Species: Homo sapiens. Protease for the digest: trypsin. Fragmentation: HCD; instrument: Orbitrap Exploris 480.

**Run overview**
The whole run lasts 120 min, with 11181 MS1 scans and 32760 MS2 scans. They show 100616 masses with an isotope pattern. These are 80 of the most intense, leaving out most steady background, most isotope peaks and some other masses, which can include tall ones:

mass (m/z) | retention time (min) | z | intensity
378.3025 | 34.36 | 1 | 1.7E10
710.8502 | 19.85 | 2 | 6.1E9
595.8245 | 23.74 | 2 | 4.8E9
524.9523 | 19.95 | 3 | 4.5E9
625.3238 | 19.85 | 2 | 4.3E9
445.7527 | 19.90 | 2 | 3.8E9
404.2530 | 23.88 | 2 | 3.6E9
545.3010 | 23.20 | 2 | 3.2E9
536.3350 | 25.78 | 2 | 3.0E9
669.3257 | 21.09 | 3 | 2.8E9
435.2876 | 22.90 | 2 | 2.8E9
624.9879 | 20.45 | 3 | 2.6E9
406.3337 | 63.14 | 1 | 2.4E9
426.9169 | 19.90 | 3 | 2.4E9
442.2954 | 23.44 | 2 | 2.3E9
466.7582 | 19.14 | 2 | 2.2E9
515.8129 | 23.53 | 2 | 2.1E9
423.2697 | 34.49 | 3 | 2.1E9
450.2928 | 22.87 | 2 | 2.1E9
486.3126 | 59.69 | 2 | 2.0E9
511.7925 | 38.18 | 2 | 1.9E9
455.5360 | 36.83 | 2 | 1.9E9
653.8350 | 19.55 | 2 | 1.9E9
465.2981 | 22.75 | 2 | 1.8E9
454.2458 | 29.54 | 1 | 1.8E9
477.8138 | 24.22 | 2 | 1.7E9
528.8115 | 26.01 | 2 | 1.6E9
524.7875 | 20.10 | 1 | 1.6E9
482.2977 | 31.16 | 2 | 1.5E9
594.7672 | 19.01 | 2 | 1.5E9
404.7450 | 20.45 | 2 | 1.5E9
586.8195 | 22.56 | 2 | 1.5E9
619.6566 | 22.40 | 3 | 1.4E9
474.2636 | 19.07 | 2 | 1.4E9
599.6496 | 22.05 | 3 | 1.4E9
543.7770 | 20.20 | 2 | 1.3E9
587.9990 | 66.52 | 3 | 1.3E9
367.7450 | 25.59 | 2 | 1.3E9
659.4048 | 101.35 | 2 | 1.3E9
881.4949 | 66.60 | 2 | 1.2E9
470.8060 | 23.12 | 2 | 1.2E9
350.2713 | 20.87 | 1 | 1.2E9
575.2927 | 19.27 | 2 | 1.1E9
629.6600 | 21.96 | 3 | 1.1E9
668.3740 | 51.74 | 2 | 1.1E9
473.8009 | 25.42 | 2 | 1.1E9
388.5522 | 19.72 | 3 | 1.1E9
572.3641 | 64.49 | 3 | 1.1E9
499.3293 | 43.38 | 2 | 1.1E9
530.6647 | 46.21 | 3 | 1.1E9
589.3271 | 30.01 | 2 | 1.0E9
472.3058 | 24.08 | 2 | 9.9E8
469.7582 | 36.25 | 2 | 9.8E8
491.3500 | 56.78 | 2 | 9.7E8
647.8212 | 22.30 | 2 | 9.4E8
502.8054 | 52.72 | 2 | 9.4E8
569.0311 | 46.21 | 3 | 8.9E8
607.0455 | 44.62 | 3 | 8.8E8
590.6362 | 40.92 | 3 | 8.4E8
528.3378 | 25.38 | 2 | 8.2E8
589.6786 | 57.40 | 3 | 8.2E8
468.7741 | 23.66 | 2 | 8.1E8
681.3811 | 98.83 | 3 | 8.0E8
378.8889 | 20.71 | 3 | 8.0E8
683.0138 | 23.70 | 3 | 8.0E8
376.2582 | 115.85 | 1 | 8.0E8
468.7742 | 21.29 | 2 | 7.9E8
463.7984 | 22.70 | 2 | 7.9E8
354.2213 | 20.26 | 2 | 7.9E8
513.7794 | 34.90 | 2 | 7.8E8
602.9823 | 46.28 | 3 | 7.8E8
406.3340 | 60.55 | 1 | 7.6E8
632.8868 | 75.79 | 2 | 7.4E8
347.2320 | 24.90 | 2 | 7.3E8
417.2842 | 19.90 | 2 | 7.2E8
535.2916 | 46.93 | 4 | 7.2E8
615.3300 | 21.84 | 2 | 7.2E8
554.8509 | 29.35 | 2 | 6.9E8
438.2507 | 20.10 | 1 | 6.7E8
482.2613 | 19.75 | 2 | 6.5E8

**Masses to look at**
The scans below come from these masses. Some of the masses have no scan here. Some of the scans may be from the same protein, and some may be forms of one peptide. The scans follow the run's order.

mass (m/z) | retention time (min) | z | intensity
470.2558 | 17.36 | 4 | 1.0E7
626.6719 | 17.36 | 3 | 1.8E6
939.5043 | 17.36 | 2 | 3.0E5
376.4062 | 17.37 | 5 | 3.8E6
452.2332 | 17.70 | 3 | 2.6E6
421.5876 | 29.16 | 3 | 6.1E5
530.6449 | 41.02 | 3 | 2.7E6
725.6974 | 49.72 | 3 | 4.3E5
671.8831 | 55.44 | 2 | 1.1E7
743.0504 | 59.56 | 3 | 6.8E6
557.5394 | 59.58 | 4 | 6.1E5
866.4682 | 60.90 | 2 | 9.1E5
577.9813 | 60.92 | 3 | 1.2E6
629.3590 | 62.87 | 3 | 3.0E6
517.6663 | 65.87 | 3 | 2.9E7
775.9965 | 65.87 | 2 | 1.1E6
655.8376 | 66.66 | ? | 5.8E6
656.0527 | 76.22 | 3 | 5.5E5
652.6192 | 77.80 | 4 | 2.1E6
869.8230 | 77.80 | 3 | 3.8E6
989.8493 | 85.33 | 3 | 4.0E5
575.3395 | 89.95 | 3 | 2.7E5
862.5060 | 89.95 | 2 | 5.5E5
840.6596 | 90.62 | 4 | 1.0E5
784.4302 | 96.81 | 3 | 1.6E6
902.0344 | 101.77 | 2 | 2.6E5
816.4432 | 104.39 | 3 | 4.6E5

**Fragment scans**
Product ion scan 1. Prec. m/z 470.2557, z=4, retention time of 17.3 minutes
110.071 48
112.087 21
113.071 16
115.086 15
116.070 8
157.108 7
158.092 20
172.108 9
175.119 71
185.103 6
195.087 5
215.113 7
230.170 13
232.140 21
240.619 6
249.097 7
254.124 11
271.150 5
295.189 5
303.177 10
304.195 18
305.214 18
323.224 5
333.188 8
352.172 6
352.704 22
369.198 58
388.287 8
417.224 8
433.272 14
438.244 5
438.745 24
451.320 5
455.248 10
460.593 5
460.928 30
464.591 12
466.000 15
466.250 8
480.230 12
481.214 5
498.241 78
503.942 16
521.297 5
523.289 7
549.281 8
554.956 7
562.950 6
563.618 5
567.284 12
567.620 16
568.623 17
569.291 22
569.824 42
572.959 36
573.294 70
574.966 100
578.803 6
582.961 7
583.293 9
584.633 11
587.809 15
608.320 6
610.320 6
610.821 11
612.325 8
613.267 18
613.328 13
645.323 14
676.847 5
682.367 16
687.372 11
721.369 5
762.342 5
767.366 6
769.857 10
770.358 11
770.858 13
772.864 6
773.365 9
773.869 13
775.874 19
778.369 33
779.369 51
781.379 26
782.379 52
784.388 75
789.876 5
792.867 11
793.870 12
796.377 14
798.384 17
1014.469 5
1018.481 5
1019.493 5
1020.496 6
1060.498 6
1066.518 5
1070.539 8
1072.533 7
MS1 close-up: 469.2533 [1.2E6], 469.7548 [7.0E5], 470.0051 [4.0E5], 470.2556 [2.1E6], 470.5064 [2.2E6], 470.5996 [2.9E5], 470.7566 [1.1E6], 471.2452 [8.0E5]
Top candidate: (tmtpro)-QRDEK(tmtpro)DEHGR (99%)
Interpreted peaks: 175.119 y1 +R, 232.140 y2 +G, 369.198 y3 +H, 185.103 y3^2, 498.241 y4 +E, 613.267 y5 +D, 523.289 y6^2 +K(tmtpro), 587.809 y7^2 +E, 645.323 y8^2 +D, 433.272 b1 +(tmtpro)-Q, 295.189 b2^2 +R, 352.704 b3^2 +D, 417.224 b4^2 +E, 460.928 b6^3 +K(tmtpro)D, 503.942 b7^3 +E, 157.108 y1-H2O, 158.092 y1-NH3, 215.113 y2-NH3, 352.172 y3-NH3, 480.230 y4-H2O, 481.214 y4-NH3, 240.619 y4-H2O^2, 578.803 y7-H2O^2, 687.372 b3-NH3, 466.000 precursor-NH3^4, 110.071 immonium H, 112.087 immonium R-NH3, 305.214 whole tag, 466.250 precursor-NH3^4 iso1

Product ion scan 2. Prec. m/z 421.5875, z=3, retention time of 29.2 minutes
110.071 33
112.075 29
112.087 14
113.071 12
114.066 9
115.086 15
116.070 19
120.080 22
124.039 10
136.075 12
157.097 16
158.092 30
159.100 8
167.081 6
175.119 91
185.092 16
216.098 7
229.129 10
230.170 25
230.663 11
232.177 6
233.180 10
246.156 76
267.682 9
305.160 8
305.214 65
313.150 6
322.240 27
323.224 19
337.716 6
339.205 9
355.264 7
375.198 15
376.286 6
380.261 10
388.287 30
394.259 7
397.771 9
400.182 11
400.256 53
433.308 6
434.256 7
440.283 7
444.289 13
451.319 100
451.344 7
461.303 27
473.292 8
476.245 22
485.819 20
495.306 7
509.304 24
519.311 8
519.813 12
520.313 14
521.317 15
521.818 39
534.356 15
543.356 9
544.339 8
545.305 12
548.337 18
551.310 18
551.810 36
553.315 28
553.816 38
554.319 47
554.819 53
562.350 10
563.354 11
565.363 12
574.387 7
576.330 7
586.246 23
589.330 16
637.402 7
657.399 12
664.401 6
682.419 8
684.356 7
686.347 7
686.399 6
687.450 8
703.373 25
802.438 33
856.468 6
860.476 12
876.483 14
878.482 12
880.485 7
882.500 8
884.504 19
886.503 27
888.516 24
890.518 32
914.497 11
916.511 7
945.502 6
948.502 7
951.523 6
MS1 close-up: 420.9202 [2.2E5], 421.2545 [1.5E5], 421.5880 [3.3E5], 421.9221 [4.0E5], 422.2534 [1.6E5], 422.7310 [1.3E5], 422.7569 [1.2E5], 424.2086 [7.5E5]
Top candidate: (tmtpro)-RVNLTEAR (99%)
Interpreted peaks: 175.119 y1 +R, 246.156 y2 +A, 375.198 y3 +E, 476.245 y4 +T, 589.330 y5 +L, 703.373 y6 +N, 802.438 y7 +V, 337.716 b3^2 +(tmtpro)-RVN, 394.259 b4^2 +L, 509.304 b6^2 +TE, 158.092 y1-NH3, 229.129 y2-NH3, 686.347 y6-NH3, 543.356 b2-NH3, 657.399 b3-NH3, 112.087 immonium R-NH3, 305.214 whole tag

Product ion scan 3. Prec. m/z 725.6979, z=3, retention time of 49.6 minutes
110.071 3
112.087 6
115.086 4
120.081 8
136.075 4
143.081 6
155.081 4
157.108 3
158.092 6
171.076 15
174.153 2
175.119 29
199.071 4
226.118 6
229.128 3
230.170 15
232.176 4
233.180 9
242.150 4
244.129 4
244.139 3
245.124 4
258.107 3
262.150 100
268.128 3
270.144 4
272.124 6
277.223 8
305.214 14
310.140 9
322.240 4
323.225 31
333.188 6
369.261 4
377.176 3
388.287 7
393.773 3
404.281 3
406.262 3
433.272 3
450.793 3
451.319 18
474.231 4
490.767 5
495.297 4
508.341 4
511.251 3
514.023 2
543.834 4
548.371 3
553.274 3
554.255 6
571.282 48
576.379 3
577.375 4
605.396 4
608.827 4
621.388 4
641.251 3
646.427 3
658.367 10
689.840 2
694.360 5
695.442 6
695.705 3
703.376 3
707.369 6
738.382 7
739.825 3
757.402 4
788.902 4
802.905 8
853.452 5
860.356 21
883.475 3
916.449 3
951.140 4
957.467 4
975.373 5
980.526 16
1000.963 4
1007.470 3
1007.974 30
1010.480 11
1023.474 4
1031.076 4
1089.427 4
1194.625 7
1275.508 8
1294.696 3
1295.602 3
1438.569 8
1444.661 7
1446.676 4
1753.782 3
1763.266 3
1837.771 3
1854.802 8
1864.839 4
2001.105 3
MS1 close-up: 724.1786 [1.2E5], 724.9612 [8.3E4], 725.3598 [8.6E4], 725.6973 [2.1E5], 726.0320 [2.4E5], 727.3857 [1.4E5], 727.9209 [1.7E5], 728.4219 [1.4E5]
Top candidate: (tmtpro)-K(tmtpro)YWNDC(cam)EPPDSR (99%)
Interpreted peaks: 175.119 y1 +R, 262.150 y2 +S, 377.176 y3 +D, 474.231 y4 +P, 571.282 y5 +P, 860.356 y7 +C(cam)E, 975.373 y8 +D, 1089.427 y9 +N, 1275.508 y10 +W, 1438.569 y11 +Y, 369.261 b1^2 +(tmtpro)-K(tmtpro), 450.793 b2^2 +Y, 543.834 b3^2 +W, 658.367 b5^2 +ND, 738.382 b6^2 +C(cam), 802.905 b7^2 +E, 957.467 b10^2 +PPD, 157.108 y1-H2O, 158.092 y1-NH3, 244.139 y2-H2O, 245.124 y2-NH3, 553.274 y5-H2O, 554.255 y5-NH3, 310.140 internal PPD, 112.087 immonium R-NH3, 136.075 immonium Y, 305.214 whole tag

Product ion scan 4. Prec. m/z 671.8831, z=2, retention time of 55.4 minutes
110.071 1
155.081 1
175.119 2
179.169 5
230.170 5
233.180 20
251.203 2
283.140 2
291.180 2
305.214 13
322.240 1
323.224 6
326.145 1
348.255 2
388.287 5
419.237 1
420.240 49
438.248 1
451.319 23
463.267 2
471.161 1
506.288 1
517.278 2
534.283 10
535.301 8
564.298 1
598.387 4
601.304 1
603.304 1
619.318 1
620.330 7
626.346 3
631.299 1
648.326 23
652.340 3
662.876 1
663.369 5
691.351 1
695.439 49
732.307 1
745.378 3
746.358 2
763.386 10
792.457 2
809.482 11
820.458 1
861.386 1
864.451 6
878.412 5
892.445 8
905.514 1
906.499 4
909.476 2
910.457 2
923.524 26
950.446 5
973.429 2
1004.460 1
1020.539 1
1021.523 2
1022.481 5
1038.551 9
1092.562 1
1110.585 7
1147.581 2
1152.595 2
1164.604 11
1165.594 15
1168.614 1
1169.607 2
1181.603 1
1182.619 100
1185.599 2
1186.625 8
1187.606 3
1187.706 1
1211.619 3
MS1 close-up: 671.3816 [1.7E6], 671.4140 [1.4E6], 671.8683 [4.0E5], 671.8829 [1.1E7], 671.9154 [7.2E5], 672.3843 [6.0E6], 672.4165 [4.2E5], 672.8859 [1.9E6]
Top candidate: (tmtpro)-DGGNPFK(tmtpro) (50%)
Interpreted peaks: 451.319 y1 +K(tmtpro), 598.387 y2 +F, 695.439 y3 +P, 809.482 y4 +N, 923.524 y6 +GG, 420.240 b1 +(tmtpro)-D, 534.283 b3 +GG, 648.326 b4 +N, 745.378 b5 +P, 892.445 b6 +F, 792.457 y4-NH3, 906.499 y6-NH3, 631.299 b4-NH3, 506.288 a3, 620.330 a4, 864.451 a6, 662.876 precursor-H2O^2, 663.369 precursor-NH3^2, 326.145 internal GGNP, 305.214 whole tag

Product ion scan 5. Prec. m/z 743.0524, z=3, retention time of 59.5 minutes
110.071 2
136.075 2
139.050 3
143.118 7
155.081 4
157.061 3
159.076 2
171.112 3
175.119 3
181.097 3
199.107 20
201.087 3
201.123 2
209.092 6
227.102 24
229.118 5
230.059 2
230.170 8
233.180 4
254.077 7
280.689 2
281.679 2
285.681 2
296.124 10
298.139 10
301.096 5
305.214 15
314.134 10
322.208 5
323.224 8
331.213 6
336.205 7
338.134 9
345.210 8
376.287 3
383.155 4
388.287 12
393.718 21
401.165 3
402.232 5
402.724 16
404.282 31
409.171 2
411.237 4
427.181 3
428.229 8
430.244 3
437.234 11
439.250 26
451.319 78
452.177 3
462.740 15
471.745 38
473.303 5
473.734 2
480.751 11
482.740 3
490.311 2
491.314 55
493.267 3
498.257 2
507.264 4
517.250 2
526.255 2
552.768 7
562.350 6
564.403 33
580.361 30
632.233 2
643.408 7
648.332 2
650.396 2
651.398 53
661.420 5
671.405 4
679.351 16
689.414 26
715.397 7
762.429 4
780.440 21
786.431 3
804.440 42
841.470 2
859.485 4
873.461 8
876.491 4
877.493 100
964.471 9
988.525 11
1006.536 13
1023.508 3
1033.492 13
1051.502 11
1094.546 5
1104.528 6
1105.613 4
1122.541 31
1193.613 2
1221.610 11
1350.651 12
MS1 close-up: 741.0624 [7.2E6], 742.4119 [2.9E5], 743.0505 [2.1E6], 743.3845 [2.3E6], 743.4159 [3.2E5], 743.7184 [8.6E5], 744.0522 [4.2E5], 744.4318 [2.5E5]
Top candidate: (tmtpro)-VSPTDC(cam)SAVEPEAEK(tmtpro) (99%)
Interpreted peaks: 451.319 y1 +K(tmtpro), 580.361 y2 +E, 651.398 y3 +A, 780.440 y4 +E, 877.493 y5 +P, 439.250 y5^2, 1006.536 y6 +E, 1105.613 y7 +V, 404.282 b1 +(tmtpro)-V, 491.314 b2 +S, 689.414 b4 +PT, 804.440 b5 +D, 964.471 b6 +C(cam), 1051.502 b7 +S, 1122.541 b8 +A, 1221.610 b9 +V, 1350.651 b10 +E, 562.350 y2-H2O, 281.679 y2-H2O^2, 762.429 y4-H2O, 859.485 y5-H2O, 430.244 y5-H2O^2, 988.525 y6-H2O, 473.303 b2-H2O, 671.405 b4-H2O, 786.431 b5-H2O, 1033.492 b7-H2O, 1104.528 b8-H2O, 376.287 a1, 661.420 a4, 1023.508 a7, 1094.546 a8, 1193.613 a9, 143.118 internal AV-CO, 159.076 internal SA, 171.112 internal AV, 181.097 internal PT-H2O, 199.107 internal PT, 201.087 internal EA, 201.123 internal VE-CO, 209.092 internal EP-H2O, 227.102 internal EP, 229.118 internal VE, 296.124 internal PTD-H2O, 298.139 internal PEA, 314.134 internal PTD, 401.165 internal SPTD, 427.181 internal EPEA, 632.233 internal PTDC(cam)SA, 305.214 whole tag

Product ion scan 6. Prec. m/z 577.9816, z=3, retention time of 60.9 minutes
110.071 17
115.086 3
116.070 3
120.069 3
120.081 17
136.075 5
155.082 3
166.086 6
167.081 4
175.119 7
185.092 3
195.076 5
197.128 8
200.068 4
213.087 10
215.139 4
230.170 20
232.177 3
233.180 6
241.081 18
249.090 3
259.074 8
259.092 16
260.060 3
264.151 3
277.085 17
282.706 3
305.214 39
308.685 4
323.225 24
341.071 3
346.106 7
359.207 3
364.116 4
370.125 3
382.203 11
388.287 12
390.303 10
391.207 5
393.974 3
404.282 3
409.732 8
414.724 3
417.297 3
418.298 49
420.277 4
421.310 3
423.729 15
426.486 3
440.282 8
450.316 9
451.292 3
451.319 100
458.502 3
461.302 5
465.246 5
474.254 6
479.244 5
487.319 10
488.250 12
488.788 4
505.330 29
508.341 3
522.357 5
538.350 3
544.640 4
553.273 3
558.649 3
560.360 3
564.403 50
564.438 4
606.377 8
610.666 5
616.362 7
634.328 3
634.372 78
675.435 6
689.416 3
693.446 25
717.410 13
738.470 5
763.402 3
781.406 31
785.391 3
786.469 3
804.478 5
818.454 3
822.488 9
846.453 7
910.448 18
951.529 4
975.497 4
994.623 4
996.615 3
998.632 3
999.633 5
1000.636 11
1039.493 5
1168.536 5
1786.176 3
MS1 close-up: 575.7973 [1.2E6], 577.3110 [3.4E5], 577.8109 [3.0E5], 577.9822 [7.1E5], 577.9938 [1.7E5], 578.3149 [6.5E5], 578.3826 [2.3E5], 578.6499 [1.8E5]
Top candidate: (tmtpro)-ISEM(ox)EEELK(tmtpro) (99%)
Interpreted peaks: 451.319 y1 +K(tmtpro), 564.403 y2 +L, 282.706 y2^2, 693.446 y3 +E, 822.488 y4 +E, 951.529 y5 +E, 418.298 b1 +(tmtpro)-I, 505.330 b2 +S, 634.372 b3 +E, 781.406 b4 +M(ox), 910.448 b5 +E, 1039.493 b6 +E, 1168.536 b7 +E, 675.435 y3-H2O, 804.478 y4-H2O, 487.319 b2-H2O, 616.362 b3-H2O, 717.410 b4-CH4SO, 763.402 b4-H2O, 846.453 b5-CH4SO, 975.497 b6-CH4SO, 390.303 a1, 606.377 a3, 241.081 internal EE-H2O, 249.090 internal EM(ox)-CO, 259.074 internal EM(ox)-H2O, 259.092 internal EE, 277.085 internal EM(ox), 346.106 internal SEM(ox)-H2O, 364.116 internal SEM(ox), 305.214 whole tag

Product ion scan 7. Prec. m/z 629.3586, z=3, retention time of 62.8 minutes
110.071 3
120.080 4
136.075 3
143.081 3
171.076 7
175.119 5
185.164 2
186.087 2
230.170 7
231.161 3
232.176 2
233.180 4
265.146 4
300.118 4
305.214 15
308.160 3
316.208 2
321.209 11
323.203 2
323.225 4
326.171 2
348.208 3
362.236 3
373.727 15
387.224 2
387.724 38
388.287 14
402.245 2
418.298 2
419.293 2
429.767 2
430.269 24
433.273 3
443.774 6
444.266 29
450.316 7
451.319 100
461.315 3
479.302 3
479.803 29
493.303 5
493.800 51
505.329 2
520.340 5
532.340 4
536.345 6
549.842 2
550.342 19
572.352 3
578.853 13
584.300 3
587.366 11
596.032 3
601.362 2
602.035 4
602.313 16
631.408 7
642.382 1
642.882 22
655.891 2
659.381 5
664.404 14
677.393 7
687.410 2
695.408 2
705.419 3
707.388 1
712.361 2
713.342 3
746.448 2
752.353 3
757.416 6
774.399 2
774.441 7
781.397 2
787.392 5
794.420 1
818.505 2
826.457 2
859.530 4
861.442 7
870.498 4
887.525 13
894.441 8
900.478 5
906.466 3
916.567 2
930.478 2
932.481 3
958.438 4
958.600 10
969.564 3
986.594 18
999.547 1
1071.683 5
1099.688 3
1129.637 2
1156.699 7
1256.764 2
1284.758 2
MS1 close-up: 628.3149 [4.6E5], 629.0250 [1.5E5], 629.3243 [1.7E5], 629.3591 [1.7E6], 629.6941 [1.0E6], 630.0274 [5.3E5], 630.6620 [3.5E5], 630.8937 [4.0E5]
Top candidate: (tmtpro)-RPSEIVIGQC(triox)K(tmtpro) (90%)
Interpreted peaks: 451.319 y1 +K(tmtpro), 602.313 y2 +C(triox), 787.392 y4 +GQ, 900.478 y5 +I, 999.547 y6 +V, 461.315 b1 +(tmtpro)-R, 231.161 b1^2, 323.203 b3^2 +PS, 774.441 b4 +E, 387.724 b4^2, 887.525 b5 +I, 444.266 b5^2, 986.594 b6 +V, 493.800 b6^2, 1099.688 b7 +I, 550.342 b7^2, 1156.699 b8 +G, 578.853 b8^2, 1284.758 b9 +Q, 642.882 b9^2, 584.300 y2-H2O, 712.361 y3-H2O, 713.342 y3-NH3, 757.416 b4-NH3, 870.498 b5-NH3, 969.564 b6-NH3, 746.448 a4, 859.530 a5, 958.600 a6, 1071.683 a7, 1256.764 a9, 186.087 internal GQ, 305.214 whole tag

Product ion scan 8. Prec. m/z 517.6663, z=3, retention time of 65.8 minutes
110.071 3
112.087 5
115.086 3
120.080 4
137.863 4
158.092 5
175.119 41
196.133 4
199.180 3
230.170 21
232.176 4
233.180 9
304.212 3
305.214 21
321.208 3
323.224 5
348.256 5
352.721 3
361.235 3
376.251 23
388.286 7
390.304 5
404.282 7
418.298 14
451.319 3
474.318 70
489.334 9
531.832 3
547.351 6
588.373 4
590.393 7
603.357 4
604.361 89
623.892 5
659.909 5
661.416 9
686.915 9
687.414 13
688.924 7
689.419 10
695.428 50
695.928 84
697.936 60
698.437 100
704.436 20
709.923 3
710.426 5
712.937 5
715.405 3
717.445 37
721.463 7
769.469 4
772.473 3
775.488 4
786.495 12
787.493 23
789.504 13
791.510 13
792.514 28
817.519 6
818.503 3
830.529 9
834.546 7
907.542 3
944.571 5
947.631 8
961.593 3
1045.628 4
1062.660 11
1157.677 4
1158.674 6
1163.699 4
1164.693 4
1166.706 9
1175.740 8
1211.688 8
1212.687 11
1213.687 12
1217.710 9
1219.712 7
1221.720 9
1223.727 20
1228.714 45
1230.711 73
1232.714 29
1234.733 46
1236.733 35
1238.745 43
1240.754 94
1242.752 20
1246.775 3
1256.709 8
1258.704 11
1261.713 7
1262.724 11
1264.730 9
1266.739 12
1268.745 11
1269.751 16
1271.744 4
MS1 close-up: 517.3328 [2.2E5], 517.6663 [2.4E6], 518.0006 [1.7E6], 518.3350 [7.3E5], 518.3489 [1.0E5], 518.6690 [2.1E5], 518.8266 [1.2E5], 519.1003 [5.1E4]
Top candidate: (tmtpro)-ALDLINK(tmtpro)R (99%)
Interpreted peaks: 175.119 y1 +R, 304.212 y2^2 +K(tmtpro), 721.463 y3 +N, 361.235 y3^2, 834.546 y4 +I, 947.631 y5 +L, 474.318 y5^2, 1062.660 y6 +D, 531.832 y6^2, 1175.740 y7 +L, 588.373 y7^2, 376.251 b1 +(tmtpro)-A, 489.334 b2 +L, 604.361 b3 +D, 717.445 b4 +L, 830.529 b5 +I, 944.571 b6 +N, 158.092 y1-NH3, 590.393 y2-NH3, 704.436 y3-NH3, 352.721 y3-NH3^2, 817.519 y4-NH3, 1045.628 y6-NH3, 348.256 a1, 112.087 immonium R-NH3, 305.214 whole tag

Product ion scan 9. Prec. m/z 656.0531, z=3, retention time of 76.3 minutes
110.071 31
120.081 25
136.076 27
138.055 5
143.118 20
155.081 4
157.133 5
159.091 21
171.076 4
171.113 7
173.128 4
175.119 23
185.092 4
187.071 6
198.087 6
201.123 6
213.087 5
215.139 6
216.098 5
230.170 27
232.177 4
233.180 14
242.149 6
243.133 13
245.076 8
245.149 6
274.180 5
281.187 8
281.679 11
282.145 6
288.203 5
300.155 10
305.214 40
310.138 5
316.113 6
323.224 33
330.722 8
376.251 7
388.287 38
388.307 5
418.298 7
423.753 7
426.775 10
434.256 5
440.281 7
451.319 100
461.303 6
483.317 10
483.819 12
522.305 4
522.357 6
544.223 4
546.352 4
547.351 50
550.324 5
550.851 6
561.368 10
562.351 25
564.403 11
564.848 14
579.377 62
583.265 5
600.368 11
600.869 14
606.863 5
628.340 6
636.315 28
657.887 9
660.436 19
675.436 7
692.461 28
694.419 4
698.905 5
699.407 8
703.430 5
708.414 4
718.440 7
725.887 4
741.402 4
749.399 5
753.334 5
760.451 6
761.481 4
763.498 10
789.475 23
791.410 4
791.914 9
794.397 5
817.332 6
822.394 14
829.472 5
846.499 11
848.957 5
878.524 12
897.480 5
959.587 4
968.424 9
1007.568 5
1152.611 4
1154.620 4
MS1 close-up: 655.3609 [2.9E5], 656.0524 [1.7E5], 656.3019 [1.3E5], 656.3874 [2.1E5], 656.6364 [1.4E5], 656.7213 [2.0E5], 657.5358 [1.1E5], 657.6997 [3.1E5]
Top candidate: NK(tmtpro)LEGLEDALQK(tmtpro) (99%)
Interpreted peaks: 451.319 y1 +K(tmtpro), 579.377 y2 +Q, 692.461 y3 +L, 763.498 y4 +A, 878.524 y5 +D, 1007.568 y6 +E, 547.351 b2 +NK(tmtpro), 274.180 b2^2, 660.436 b3 +L, 330.722 b3^2, 789.475 b4 +E, 846.499 b5 +G, 423.753 b5^2, 959.587 b6 +L, 561.368 y2-H2O, 562.351 y2-NH3, 281.679 y2-NH3^2, 675.436 y3-NH3, 829.472 b5-NH3, 761.481 a4, 282.145 internal LEG-H2O, 300.155 internal LEG, 316.113 internal EDA, 305.214 whole tag

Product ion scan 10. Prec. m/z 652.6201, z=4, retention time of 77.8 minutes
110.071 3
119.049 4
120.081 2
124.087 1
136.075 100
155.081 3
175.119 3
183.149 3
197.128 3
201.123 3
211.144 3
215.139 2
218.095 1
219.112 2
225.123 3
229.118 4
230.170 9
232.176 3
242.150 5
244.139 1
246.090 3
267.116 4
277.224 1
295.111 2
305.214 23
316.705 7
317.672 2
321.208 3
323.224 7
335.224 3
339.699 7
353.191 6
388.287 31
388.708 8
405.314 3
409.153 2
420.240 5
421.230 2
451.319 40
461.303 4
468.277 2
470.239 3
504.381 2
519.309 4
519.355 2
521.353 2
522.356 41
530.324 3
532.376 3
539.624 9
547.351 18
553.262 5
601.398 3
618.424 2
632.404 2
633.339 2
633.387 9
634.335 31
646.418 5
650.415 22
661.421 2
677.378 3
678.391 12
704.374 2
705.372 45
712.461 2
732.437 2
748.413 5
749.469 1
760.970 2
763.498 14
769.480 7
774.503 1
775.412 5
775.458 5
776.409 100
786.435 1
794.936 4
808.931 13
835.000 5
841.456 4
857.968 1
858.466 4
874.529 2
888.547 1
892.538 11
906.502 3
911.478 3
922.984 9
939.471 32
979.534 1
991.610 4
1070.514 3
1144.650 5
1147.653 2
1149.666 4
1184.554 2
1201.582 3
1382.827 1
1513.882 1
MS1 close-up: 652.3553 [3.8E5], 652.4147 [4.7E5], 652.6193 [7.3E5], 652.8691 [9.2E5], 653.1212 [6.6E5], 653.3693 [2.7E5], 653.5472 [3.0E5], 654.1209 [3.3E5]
Top candidate: (tmtpro)-DVDAAYMNK(tmtpro)VELQAK(tmtpro) (99%)
Interpreted peaks: 451.319 y1 +K(tmtpro), 522.356 y2 +A, 650.415 y3 +Q, 763.498 y4 +L, 892.538 y5 +E, 991.610 y6 +V, 712.461 y7^2 +K(tmtpro), 769.480 y8^2 +N, 835.000 y9^2 +M, 420.240 b1 +(tmtpro)-D, 519.309 b2 +V, 634.335 b3 +D, 705.372 b4 +A, 776.409 b5 +A, 939.471 b6 +Y, 1070.514 b7 +M, 1184.554 b8 +N, 808.931 b9^2 +K(tmtpro), 858.466 b10^2 +V, 922.984 b11^2 +E, 979.534 b12^2 +L, 632.404 y3-H2O, 633.387 y3-NH3, 874.529 y5-H2O, 760.970 y8-NH3^2, 677.378 a4, 748.413 a5, 911.478 a6, 201.123 internal VE-CO, 218.095 internal MN-CO, 229.118 internal VE, 242.150 internal LQ, 246.090 internal MN, 267.116 internal YM-CO, 295.111 internal YM, 409.153 internal YMN, 504.381 internal K(tmtpro)V-CO, 519.355 internal NK(tmtpro)-CO, 532.376 internal K(tmtpro)V, 547.351 internal NK(tmtpro), 646.418 internal NK(tmtpro)V, 661.421 internal K(tmtpro)VE, 678.391 internal MNK(tmtpro), 774.503 internal K(tmtpro)VEL, 775.458 internal NK(tmtpro)VE, 841.456 internal YMNK(tmtpro), 136.075 immonium Y, 305.214 whole tag

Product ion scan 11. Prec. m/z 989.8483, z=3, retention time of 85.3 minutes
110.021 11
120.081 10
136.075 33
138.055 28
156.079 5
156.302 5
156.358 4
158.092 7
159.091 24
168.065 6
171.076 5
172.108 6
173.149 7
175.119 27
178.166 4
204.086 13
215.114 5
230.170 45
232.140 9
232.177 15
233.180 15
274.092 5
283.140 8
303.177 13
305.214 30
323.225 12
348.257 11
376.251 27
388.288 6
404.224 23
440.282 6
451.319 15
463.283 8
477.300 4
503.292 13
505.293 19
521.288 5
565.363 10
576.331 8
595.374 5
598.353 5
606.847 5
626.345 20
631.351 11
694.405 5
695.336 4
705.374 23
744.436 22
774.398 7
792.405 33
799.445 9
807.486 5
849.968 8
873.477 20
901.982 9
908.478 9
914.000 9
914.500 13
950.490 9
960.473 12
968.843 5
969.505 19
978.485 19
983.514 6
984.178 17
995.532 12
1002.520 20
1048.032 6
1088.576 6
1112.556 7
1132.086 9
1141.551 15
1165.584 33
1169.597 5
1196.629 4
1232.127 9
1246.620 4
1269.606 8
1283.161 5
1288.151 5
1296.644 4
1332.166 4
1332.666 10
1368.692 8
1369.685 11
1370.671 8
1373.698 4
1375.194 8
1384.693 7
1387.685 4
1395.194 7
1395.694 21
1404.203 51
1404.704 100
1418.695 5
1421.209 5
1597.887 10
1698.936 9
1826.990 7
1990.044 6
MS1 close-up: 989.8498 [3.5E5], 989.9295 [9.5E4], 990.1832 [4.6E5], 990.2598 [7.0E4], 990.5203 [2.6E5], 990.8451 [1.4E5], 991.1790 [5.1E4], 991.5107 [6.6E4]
Top candidate: (tmtpro)-AEAESWYQTK(tmtpro)YEELQVTAGR (99%)
Interpreted peaks: 175.119 y1 +R, 232.140 y2 +G, 303.177 y3 +A, 404.224 y4 +T, 503.292 y5 +V, 631.351 y6 +Q, 744.436 y7 +L, 873.477 y8 +E, 1002.520 y9 +E, 1165.584 y10 +Y, 1597.887 y11 +K(tmtpro), 799.445 y11^2, 1698.936 y12 +T, 849.968 y12^2, 1826.990 y13 +Q, 914.000 y13^2, 1990.044 y14 +Y, 995.532 y14^2, 1088.576 y15^2 +W, 1132.086 y16^2 +S, 1232.127 y18^2 +AE, 1296.644 y19^2 +E, 376.251 b1 +(tmtpro)-A, 505.293 b2 +E, 576.331 b3 +A, 705.374 b4 +E, 792.405 b5 +S, 978.485 b6 +W, 1141.551 b7 +Y, 1269.606 b8 +Q, 901.982 b10^2 +TK(tmtpro), 983.514 b11^2 +Y, 1048.032 b12^2 +E, 1112.556 b13^2 +E, 1368.692 b18^2, 158.092 y1-NH3, 215.114 y2-NH3, 774.398 b5-H2O, 960.473 b6-H2O, 348.257 a1, 477.300 a2, 950.490 a6, 984.178 precursor-NH3^3, 136.075 immonium Y, 159.091 immonium W, 305.214 whole tag, 914.500 y13^2 iso1

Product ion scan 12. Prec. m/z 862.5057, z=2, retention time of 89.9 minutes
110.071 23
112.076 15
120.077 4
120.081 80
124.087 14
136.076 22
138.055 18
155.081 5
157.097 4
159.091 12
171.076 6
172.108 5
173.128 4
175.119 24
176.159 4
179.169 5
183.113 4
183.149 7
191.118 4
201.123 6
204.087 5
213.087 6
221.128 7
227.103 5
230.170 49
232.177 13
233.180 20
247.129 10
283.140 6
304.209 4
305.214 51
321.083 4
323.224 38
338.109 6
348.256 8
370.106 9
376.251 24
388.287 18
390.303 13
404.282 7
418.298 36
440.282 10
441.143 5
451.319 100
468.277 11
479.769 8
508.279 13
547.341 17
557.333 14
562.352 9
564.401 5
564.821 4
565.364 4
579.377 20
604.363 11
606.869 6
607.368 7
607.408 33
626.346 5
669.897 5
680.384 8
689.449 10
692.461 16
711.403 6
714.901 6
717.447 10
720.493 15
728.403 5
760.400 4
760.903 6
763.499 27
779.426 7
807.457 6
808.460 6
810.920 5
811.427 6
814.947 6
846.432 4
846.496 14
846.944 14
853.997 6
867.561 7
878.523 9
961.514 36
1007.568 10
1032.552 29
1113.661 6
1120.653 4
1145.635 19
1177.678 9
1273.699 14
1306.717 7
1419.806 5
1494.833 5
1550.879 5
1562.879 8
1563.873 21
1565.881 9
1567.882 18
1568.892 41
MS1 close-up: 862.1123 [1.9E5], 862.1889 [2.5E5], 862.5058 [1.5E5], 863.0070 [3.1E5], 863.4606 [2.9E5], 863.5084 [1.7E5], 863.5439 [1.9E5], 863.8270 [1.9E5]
Relative to scan 9, this peptide measures about 242.14 Da lighter. Shared peaks include scan 9's y1, y2, y3, y4, y5 and y6. Moved by the same mass: scan 9's b3 to 418.298 (b1 here), b4 to 547.341 (b2 here), b5 to 604.363 (b3 here), b6 to 717.447 (b4 here).
Top candidate: (tmtpro)-LEGLEDALQK(tmtpro) (99%)
Interpreted peaks: 451.319 y1 +K(tmtpro), 579.377 y2 +Q, 692.461 y3 +L, 763.499 y4 +A, 878.523 y5 +D, 1007.568 y6 +E, 1120.653 y7 +L, 1177.678 y8 +G, 1306.717 y9 +E, 418.298 b1 +(tmtpro)-L, 547.341 b2 +E, 604.363 b3 +G, 717.447 b4 +L, 846.496 b5 +E, 961.514 b6 +D, 1032.552 b7 +A, 1145.635 b8 +L, 1273.699 b9 +Q, 562.352 y2-NH3, 390.303 a1, 689.449 a4, 853.997 precursor-NH3^2, 305.214 whole tag

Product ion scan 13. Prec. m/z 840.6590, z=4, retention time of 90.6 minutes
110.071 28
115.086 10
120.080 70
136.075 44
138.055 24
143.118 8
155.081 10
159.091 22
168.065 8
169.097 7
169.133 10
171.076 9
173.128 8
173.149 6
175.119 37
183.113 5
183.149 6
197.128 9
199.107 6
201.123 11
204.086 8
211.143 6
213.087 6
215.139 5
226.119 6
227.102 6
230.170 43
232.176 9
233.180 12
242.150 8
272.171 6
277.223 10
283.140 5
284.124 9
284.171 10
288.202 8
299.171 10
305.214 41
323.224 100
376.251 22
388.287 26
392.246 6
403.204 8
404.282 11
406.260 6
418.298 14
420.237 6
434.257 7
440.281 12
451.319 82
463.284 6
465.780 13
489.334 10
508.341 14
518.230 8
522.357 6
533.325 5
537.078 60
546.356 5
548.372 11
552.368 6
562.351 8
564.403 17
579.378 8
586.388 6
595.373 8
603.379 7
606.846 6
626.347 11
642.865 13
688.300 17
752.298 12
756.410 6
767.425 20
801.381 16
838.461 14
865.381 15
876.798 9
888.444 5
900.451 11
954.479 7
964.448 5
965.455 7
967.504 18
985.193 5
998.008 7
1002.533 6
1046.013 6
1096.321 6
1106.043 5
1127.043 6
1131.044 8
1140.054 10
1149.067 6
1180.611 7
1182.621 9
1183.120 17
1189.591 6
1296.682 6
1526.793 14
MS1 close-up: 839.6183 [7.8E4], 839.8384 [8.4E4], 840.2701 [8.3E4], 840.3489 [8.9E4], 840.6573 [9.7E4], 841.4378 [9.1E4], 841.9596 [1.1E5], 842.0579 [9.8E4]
Top candidate: (tmtpro)-ALYDAELSQMQTHISDTSVVLSM(ox)DNNR picked at isotope +1 (85%)
Interpreted peaks: 175.119 y1 +R, 403.204 y3 +NN, 518.230 y4 +D, 752.298 y6 +SM(ox), 865.381 y7 +L, 964.448 y8 +V, 376.251 b1 +(tmtpro)-A, 489.334 b2 +L, 767.425 b4 +YD, 838.461 b5 +A, 967.504 b6 +E, 688.300 y6-CH4SO, 801.381 y7-CH4SO, 900.451 y8-CH4SO, 110.071 immonium H, 136.075 immonium Y, 305.214 whole tag, 965.455 y8 iso1

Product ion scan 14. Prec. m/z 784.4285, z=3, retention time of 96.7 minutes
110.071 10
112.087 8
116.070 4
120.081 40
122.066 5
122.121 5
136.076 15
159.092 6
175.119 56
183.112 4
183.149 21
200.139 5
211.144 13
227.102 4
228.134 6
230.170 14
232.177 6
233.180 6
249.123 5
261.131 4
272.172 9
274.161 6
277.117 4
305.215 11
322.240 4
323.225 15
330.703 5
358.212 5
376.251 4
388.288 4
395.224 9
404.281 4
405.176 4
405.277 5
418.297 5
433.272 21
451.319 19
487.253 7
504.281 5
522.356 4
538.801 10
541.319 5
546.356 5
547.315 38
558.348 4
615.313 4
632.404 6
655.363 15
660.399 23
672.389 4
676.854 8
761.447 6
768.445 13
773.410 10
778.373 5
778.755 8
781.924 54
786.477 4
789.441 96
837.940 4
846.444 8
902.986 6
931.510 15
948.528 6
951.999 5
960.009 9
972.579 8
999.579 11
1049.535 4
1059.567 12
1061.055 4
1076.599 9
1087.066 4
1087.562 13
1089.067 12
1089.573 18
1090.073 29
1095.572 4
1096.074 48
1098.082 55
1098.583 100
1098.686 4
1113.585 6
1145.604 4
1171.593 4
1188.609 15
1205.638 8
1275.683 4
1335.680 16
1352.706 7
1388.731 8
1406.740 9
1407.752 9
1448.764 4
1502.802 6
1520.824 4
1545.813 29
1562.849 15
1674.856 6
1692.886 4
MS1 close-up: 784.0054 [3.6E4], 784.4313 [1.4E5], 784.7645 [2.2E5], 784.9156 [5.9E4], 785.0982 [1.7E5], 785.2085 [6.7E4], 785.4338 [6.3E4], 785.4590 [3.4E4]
Top candidate: (tmtpro)-QNLEPLFEQYINNLRR (99%)
Interpreted peaks: 175.119 y1 +R, 558.348 y4 +NLR, 672.389 y5 +N, 948.528 y7 +YI, 1076.599 y8 +Q, 538.801 y8^2, 1205.638 y9 +E, 1352.706 y10 +F, 676.854 y10^2, 1562.849 y12 +PL, 781.924 y12^2, 846.444 y13^2 +E, 902.986 y14^2 +L, 960.009 y15^2 +N, 433.272 b1 +(tmtpro)-Q, 547.315 b2 +N, 660.399 b3 +L, 789.441 b4 +E, 999.579 b6 +PL, 1275.683 b8 +FE, 541.319 y4-NH3, 655.363 y5-NH3, 768.445 y6-NH3, 931.510 y7-NH3, 1059.567 y8-NH3, 1188.609 y9-NH3, 1335.680 y10-NH3, 1448.764 y11-NH3, 1545.813 y12-NH3, 773.410 y12-NH3^2, 1674.856 y13-NH3, 837.940 y13-NH3^2, 405.277 a1, 632.404 a3, 761.447 a4, 778.755 precursor-NH3^3, 183.149 internal PL-CO, 200.139 internal NL-CO, 211.144 internal PL, 227.102 internal EP, 228.134 internal NL, 249.123 internal FE-CO, 277.117 internal FE, 358.212 internal PLF, 405.176 internal FEQ, 487.253 internal EPLF, 615.313 internal PLFEQ, 778.373 internal PLFEQY, 112.087 immonium R-NH3, 120.081 immonium F, 136.076 immonium Y, 305.215 whole tag

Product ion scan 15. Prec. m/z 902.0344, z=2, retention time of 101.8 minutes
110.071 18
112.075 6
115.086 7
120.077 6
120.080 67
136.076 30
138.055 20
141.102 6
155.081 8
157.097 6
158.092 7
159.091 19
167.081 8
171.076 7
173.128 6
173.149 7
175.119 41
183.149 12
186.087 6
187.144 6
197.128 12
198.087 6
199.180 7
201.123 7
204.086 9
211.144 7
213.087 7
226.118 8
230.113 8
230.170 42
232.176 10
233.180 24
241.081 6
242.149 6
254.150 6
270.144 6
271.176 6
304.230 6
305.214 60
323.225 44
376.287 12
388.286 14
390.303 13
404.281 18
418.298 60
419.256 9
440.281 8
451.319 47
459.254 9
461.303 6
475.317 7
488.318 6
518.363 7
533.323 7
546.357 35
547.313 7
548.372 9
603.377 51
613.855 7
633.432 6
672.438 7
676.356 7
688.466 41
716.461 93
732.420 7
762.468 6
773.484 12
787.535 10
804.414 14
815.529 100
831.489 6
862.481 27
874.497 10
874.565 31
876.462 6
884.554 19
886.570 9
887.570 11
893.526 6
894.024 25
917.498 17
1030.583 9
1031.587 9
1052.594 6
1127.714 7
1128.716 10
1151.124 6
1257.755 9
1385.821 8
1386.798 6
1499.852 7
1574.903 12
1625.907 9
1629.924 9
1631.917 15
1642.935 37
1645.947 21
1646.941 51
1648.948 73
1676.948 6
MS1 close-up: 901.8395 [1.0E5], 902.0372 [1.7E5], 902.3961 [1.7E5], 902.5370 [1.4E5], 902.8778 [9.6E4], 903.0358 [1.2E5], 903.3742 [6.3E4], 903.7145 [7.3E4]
Top candidate: (tmtpro)-NQEQLLTLASILR (90%)
Interpreted peaks: 175.119 y1 +R, 488.318 y4 +SIL, 672.438 y6 +LA, 773.484 y7 +T, 886.570 y8 +L, 1127.714 y10 +QL, 419.256 b1 +(tmtpro)-N, 547.313 b2 +Q, 676.356 b3 +E, 804.414 b4 +Q, 917.498 b5 +L, 1030.583 b6 +L, 158.092 y1-NH3, 271.176 y2-NH3, 893.526 precursor-NH3^2, 305.214 whole tag, 1031.587 b6 iso1

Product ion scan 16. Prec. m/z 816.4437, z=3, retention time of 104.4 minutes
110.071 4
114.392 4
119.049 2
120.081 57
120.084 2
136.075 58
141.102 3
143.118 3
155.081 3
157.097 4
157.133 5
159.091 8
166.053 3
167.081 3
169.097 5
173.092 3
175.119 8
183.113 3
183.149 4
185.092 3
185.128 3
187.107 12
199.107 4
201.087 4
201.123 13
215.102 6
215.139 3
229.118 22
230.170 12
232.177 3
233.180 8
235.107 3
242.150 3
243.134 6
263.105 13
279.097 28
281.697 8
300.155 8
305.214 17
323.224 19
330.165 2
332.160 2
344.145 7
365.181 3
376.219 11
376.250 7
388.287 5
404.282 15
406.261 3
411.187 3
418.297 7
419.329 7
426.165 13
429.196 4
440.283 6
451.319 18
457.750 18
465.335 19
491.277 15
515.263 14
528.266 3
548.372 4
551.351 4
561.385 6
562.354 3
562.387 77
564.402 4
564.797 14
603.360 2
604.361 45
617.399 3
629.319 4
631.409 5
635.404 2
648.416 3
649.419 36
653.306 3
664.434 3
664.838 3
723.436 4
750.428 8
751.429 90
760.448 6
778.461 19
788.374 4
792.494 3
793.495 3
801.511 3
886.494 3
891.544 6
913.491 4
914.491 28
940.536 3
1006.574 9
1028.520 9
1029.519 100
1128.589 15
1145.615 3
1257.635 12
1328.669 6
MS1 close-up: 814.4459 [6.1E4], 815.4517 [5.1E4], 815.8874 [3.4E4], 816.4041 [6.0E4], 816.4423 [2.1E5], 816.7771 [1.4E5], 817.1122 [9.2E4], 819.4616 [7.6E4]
Top candidate: unassigned

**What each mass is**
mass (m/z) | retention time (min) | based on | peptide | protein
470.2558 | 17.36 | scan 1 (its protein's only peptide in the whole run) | (tmtpro)-QRDEK(tmtpro)DEHGR | HNRNPUL2 (rests on one peptide)
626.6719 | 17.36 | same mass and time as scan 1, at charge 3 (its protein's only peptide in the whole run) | (tmtpro)-QRDEK(tmtpro)DEHGR | HNRNPUL2 (rests on one peptide)
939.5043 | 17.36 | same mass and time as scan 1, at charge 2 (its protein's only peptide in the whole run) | (tmtpro)-QRDEK(tmtpro)DEHGR | HNRNPUL2 (rests on one peptide)
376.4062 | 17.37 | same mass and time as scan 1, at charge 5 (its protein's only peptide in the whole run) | (tmtpro)-QRDEK(tmtpro)DEHGR | HNRNPUL2 (rests on one peptide)
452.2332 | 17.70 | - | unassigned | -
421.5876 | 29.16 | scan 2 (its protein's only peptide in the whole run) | (tmtpro)-RVNLTEAR | PRRX1 (rests on one peptide)
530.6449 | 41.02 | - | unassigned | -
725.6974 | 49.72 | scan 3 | (tmtpro)-K(tmtpro)YWNDC(cam)EPPDSR | HRG
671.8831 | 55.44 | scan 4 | (tmtpro)-DGGNPFK(tmtpro) (uncertain) | -
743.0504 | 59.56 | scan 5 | (tmtpro)-VSPTDC(cam)SAVEPEAEK(tmtpro) | HRG
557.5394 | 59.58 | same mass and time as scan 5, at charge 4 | (tmtpro)-VSPTDC(cam)SAVEPEAEK(tmtpro) | HRG
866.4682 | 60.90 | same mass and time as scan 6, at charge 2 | (tmtpro)-ISEM(ox)EEELK(tmtpro) | PPP1R12A
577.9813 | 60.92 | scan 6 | (tmtpro)-ISEM(ox)EEELK(tmtpro) | PPP1R12A
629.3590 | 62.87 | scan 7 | (tmtpro)-RPSEIVIGQC(triox)K(tmtpro) | HRG
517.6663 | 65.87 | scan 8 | (tmtpro)-ALDLINK(tmtpro)R | HRG
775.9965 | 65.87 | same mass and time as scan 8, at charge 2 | (tmtpro)-ALDLINK(tmtpro)R | HRG
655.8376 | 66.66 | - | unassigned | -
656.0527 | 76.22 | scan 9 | NK(tmtpro)LEGLEDALQK(tmtpro) | KRT6A (or a close relative), a contaminant
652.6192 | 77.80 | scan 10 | (tmtpro)-DVDAAYMNK(tmtpro)VELQAK(tmtpro) | KRT6A (or a close relative), a contaminant
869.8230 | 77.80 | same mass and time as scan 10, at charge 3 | (tmtpro)-DVDAAYMNK(tmtpro)VELQAK(tmtpro) | KRT6A (or a close relative), a contaminant
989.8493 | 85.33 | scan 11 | (tmtpro)-AEAESWYQTK(tmtpro)YEELQVTAGR | KRT6A (or a close relative), a contaminant
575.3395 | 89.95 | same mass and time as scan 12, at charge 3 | (tmtpro)-LEGLEDALQK(tmtpro) | KRT6A (or a close relative), a contaminant
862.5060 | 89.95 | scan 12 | (tmtpro)-LEGLEDALQK(tmtpro) | KRT6A (or a close relative), a contaminant
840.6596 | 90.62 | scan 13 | (tmtpro)-ALYDAELSQMQTHISDTSVVLSM(ox)DNNR picked at isotope +1 | KRT6A (or a close relative), a contaminant
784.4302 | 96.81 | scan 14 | (tmtpro)-QNLEPLFEQYINNLRR | KRT6A (or a close relative), a contaminant
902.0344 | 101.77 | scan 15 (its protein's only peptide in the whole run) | (tmtpro)-NQEQLLTLASILR | HEBP2 (rests on one peptide)
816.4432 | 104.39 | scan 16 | unassigned | -

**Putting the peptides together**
- Scans 3, 5, 7 and 8: 4 peptides of Histidine-rich glycoprotein (HRG, P04196). These scans cover residues 19-41 and 84-106 of its 525 residues.
- Scans 9, 10, 11, 12, 13 and 14: 6 peptides of Keratin, type II cytoskeletal 6A (KRT6A, P02538), a common contaminant. These scans cover residues 208-223, 273-287, 300-326, 350-369 and 425-436 of its 564 residues. Each could also come from a close relative.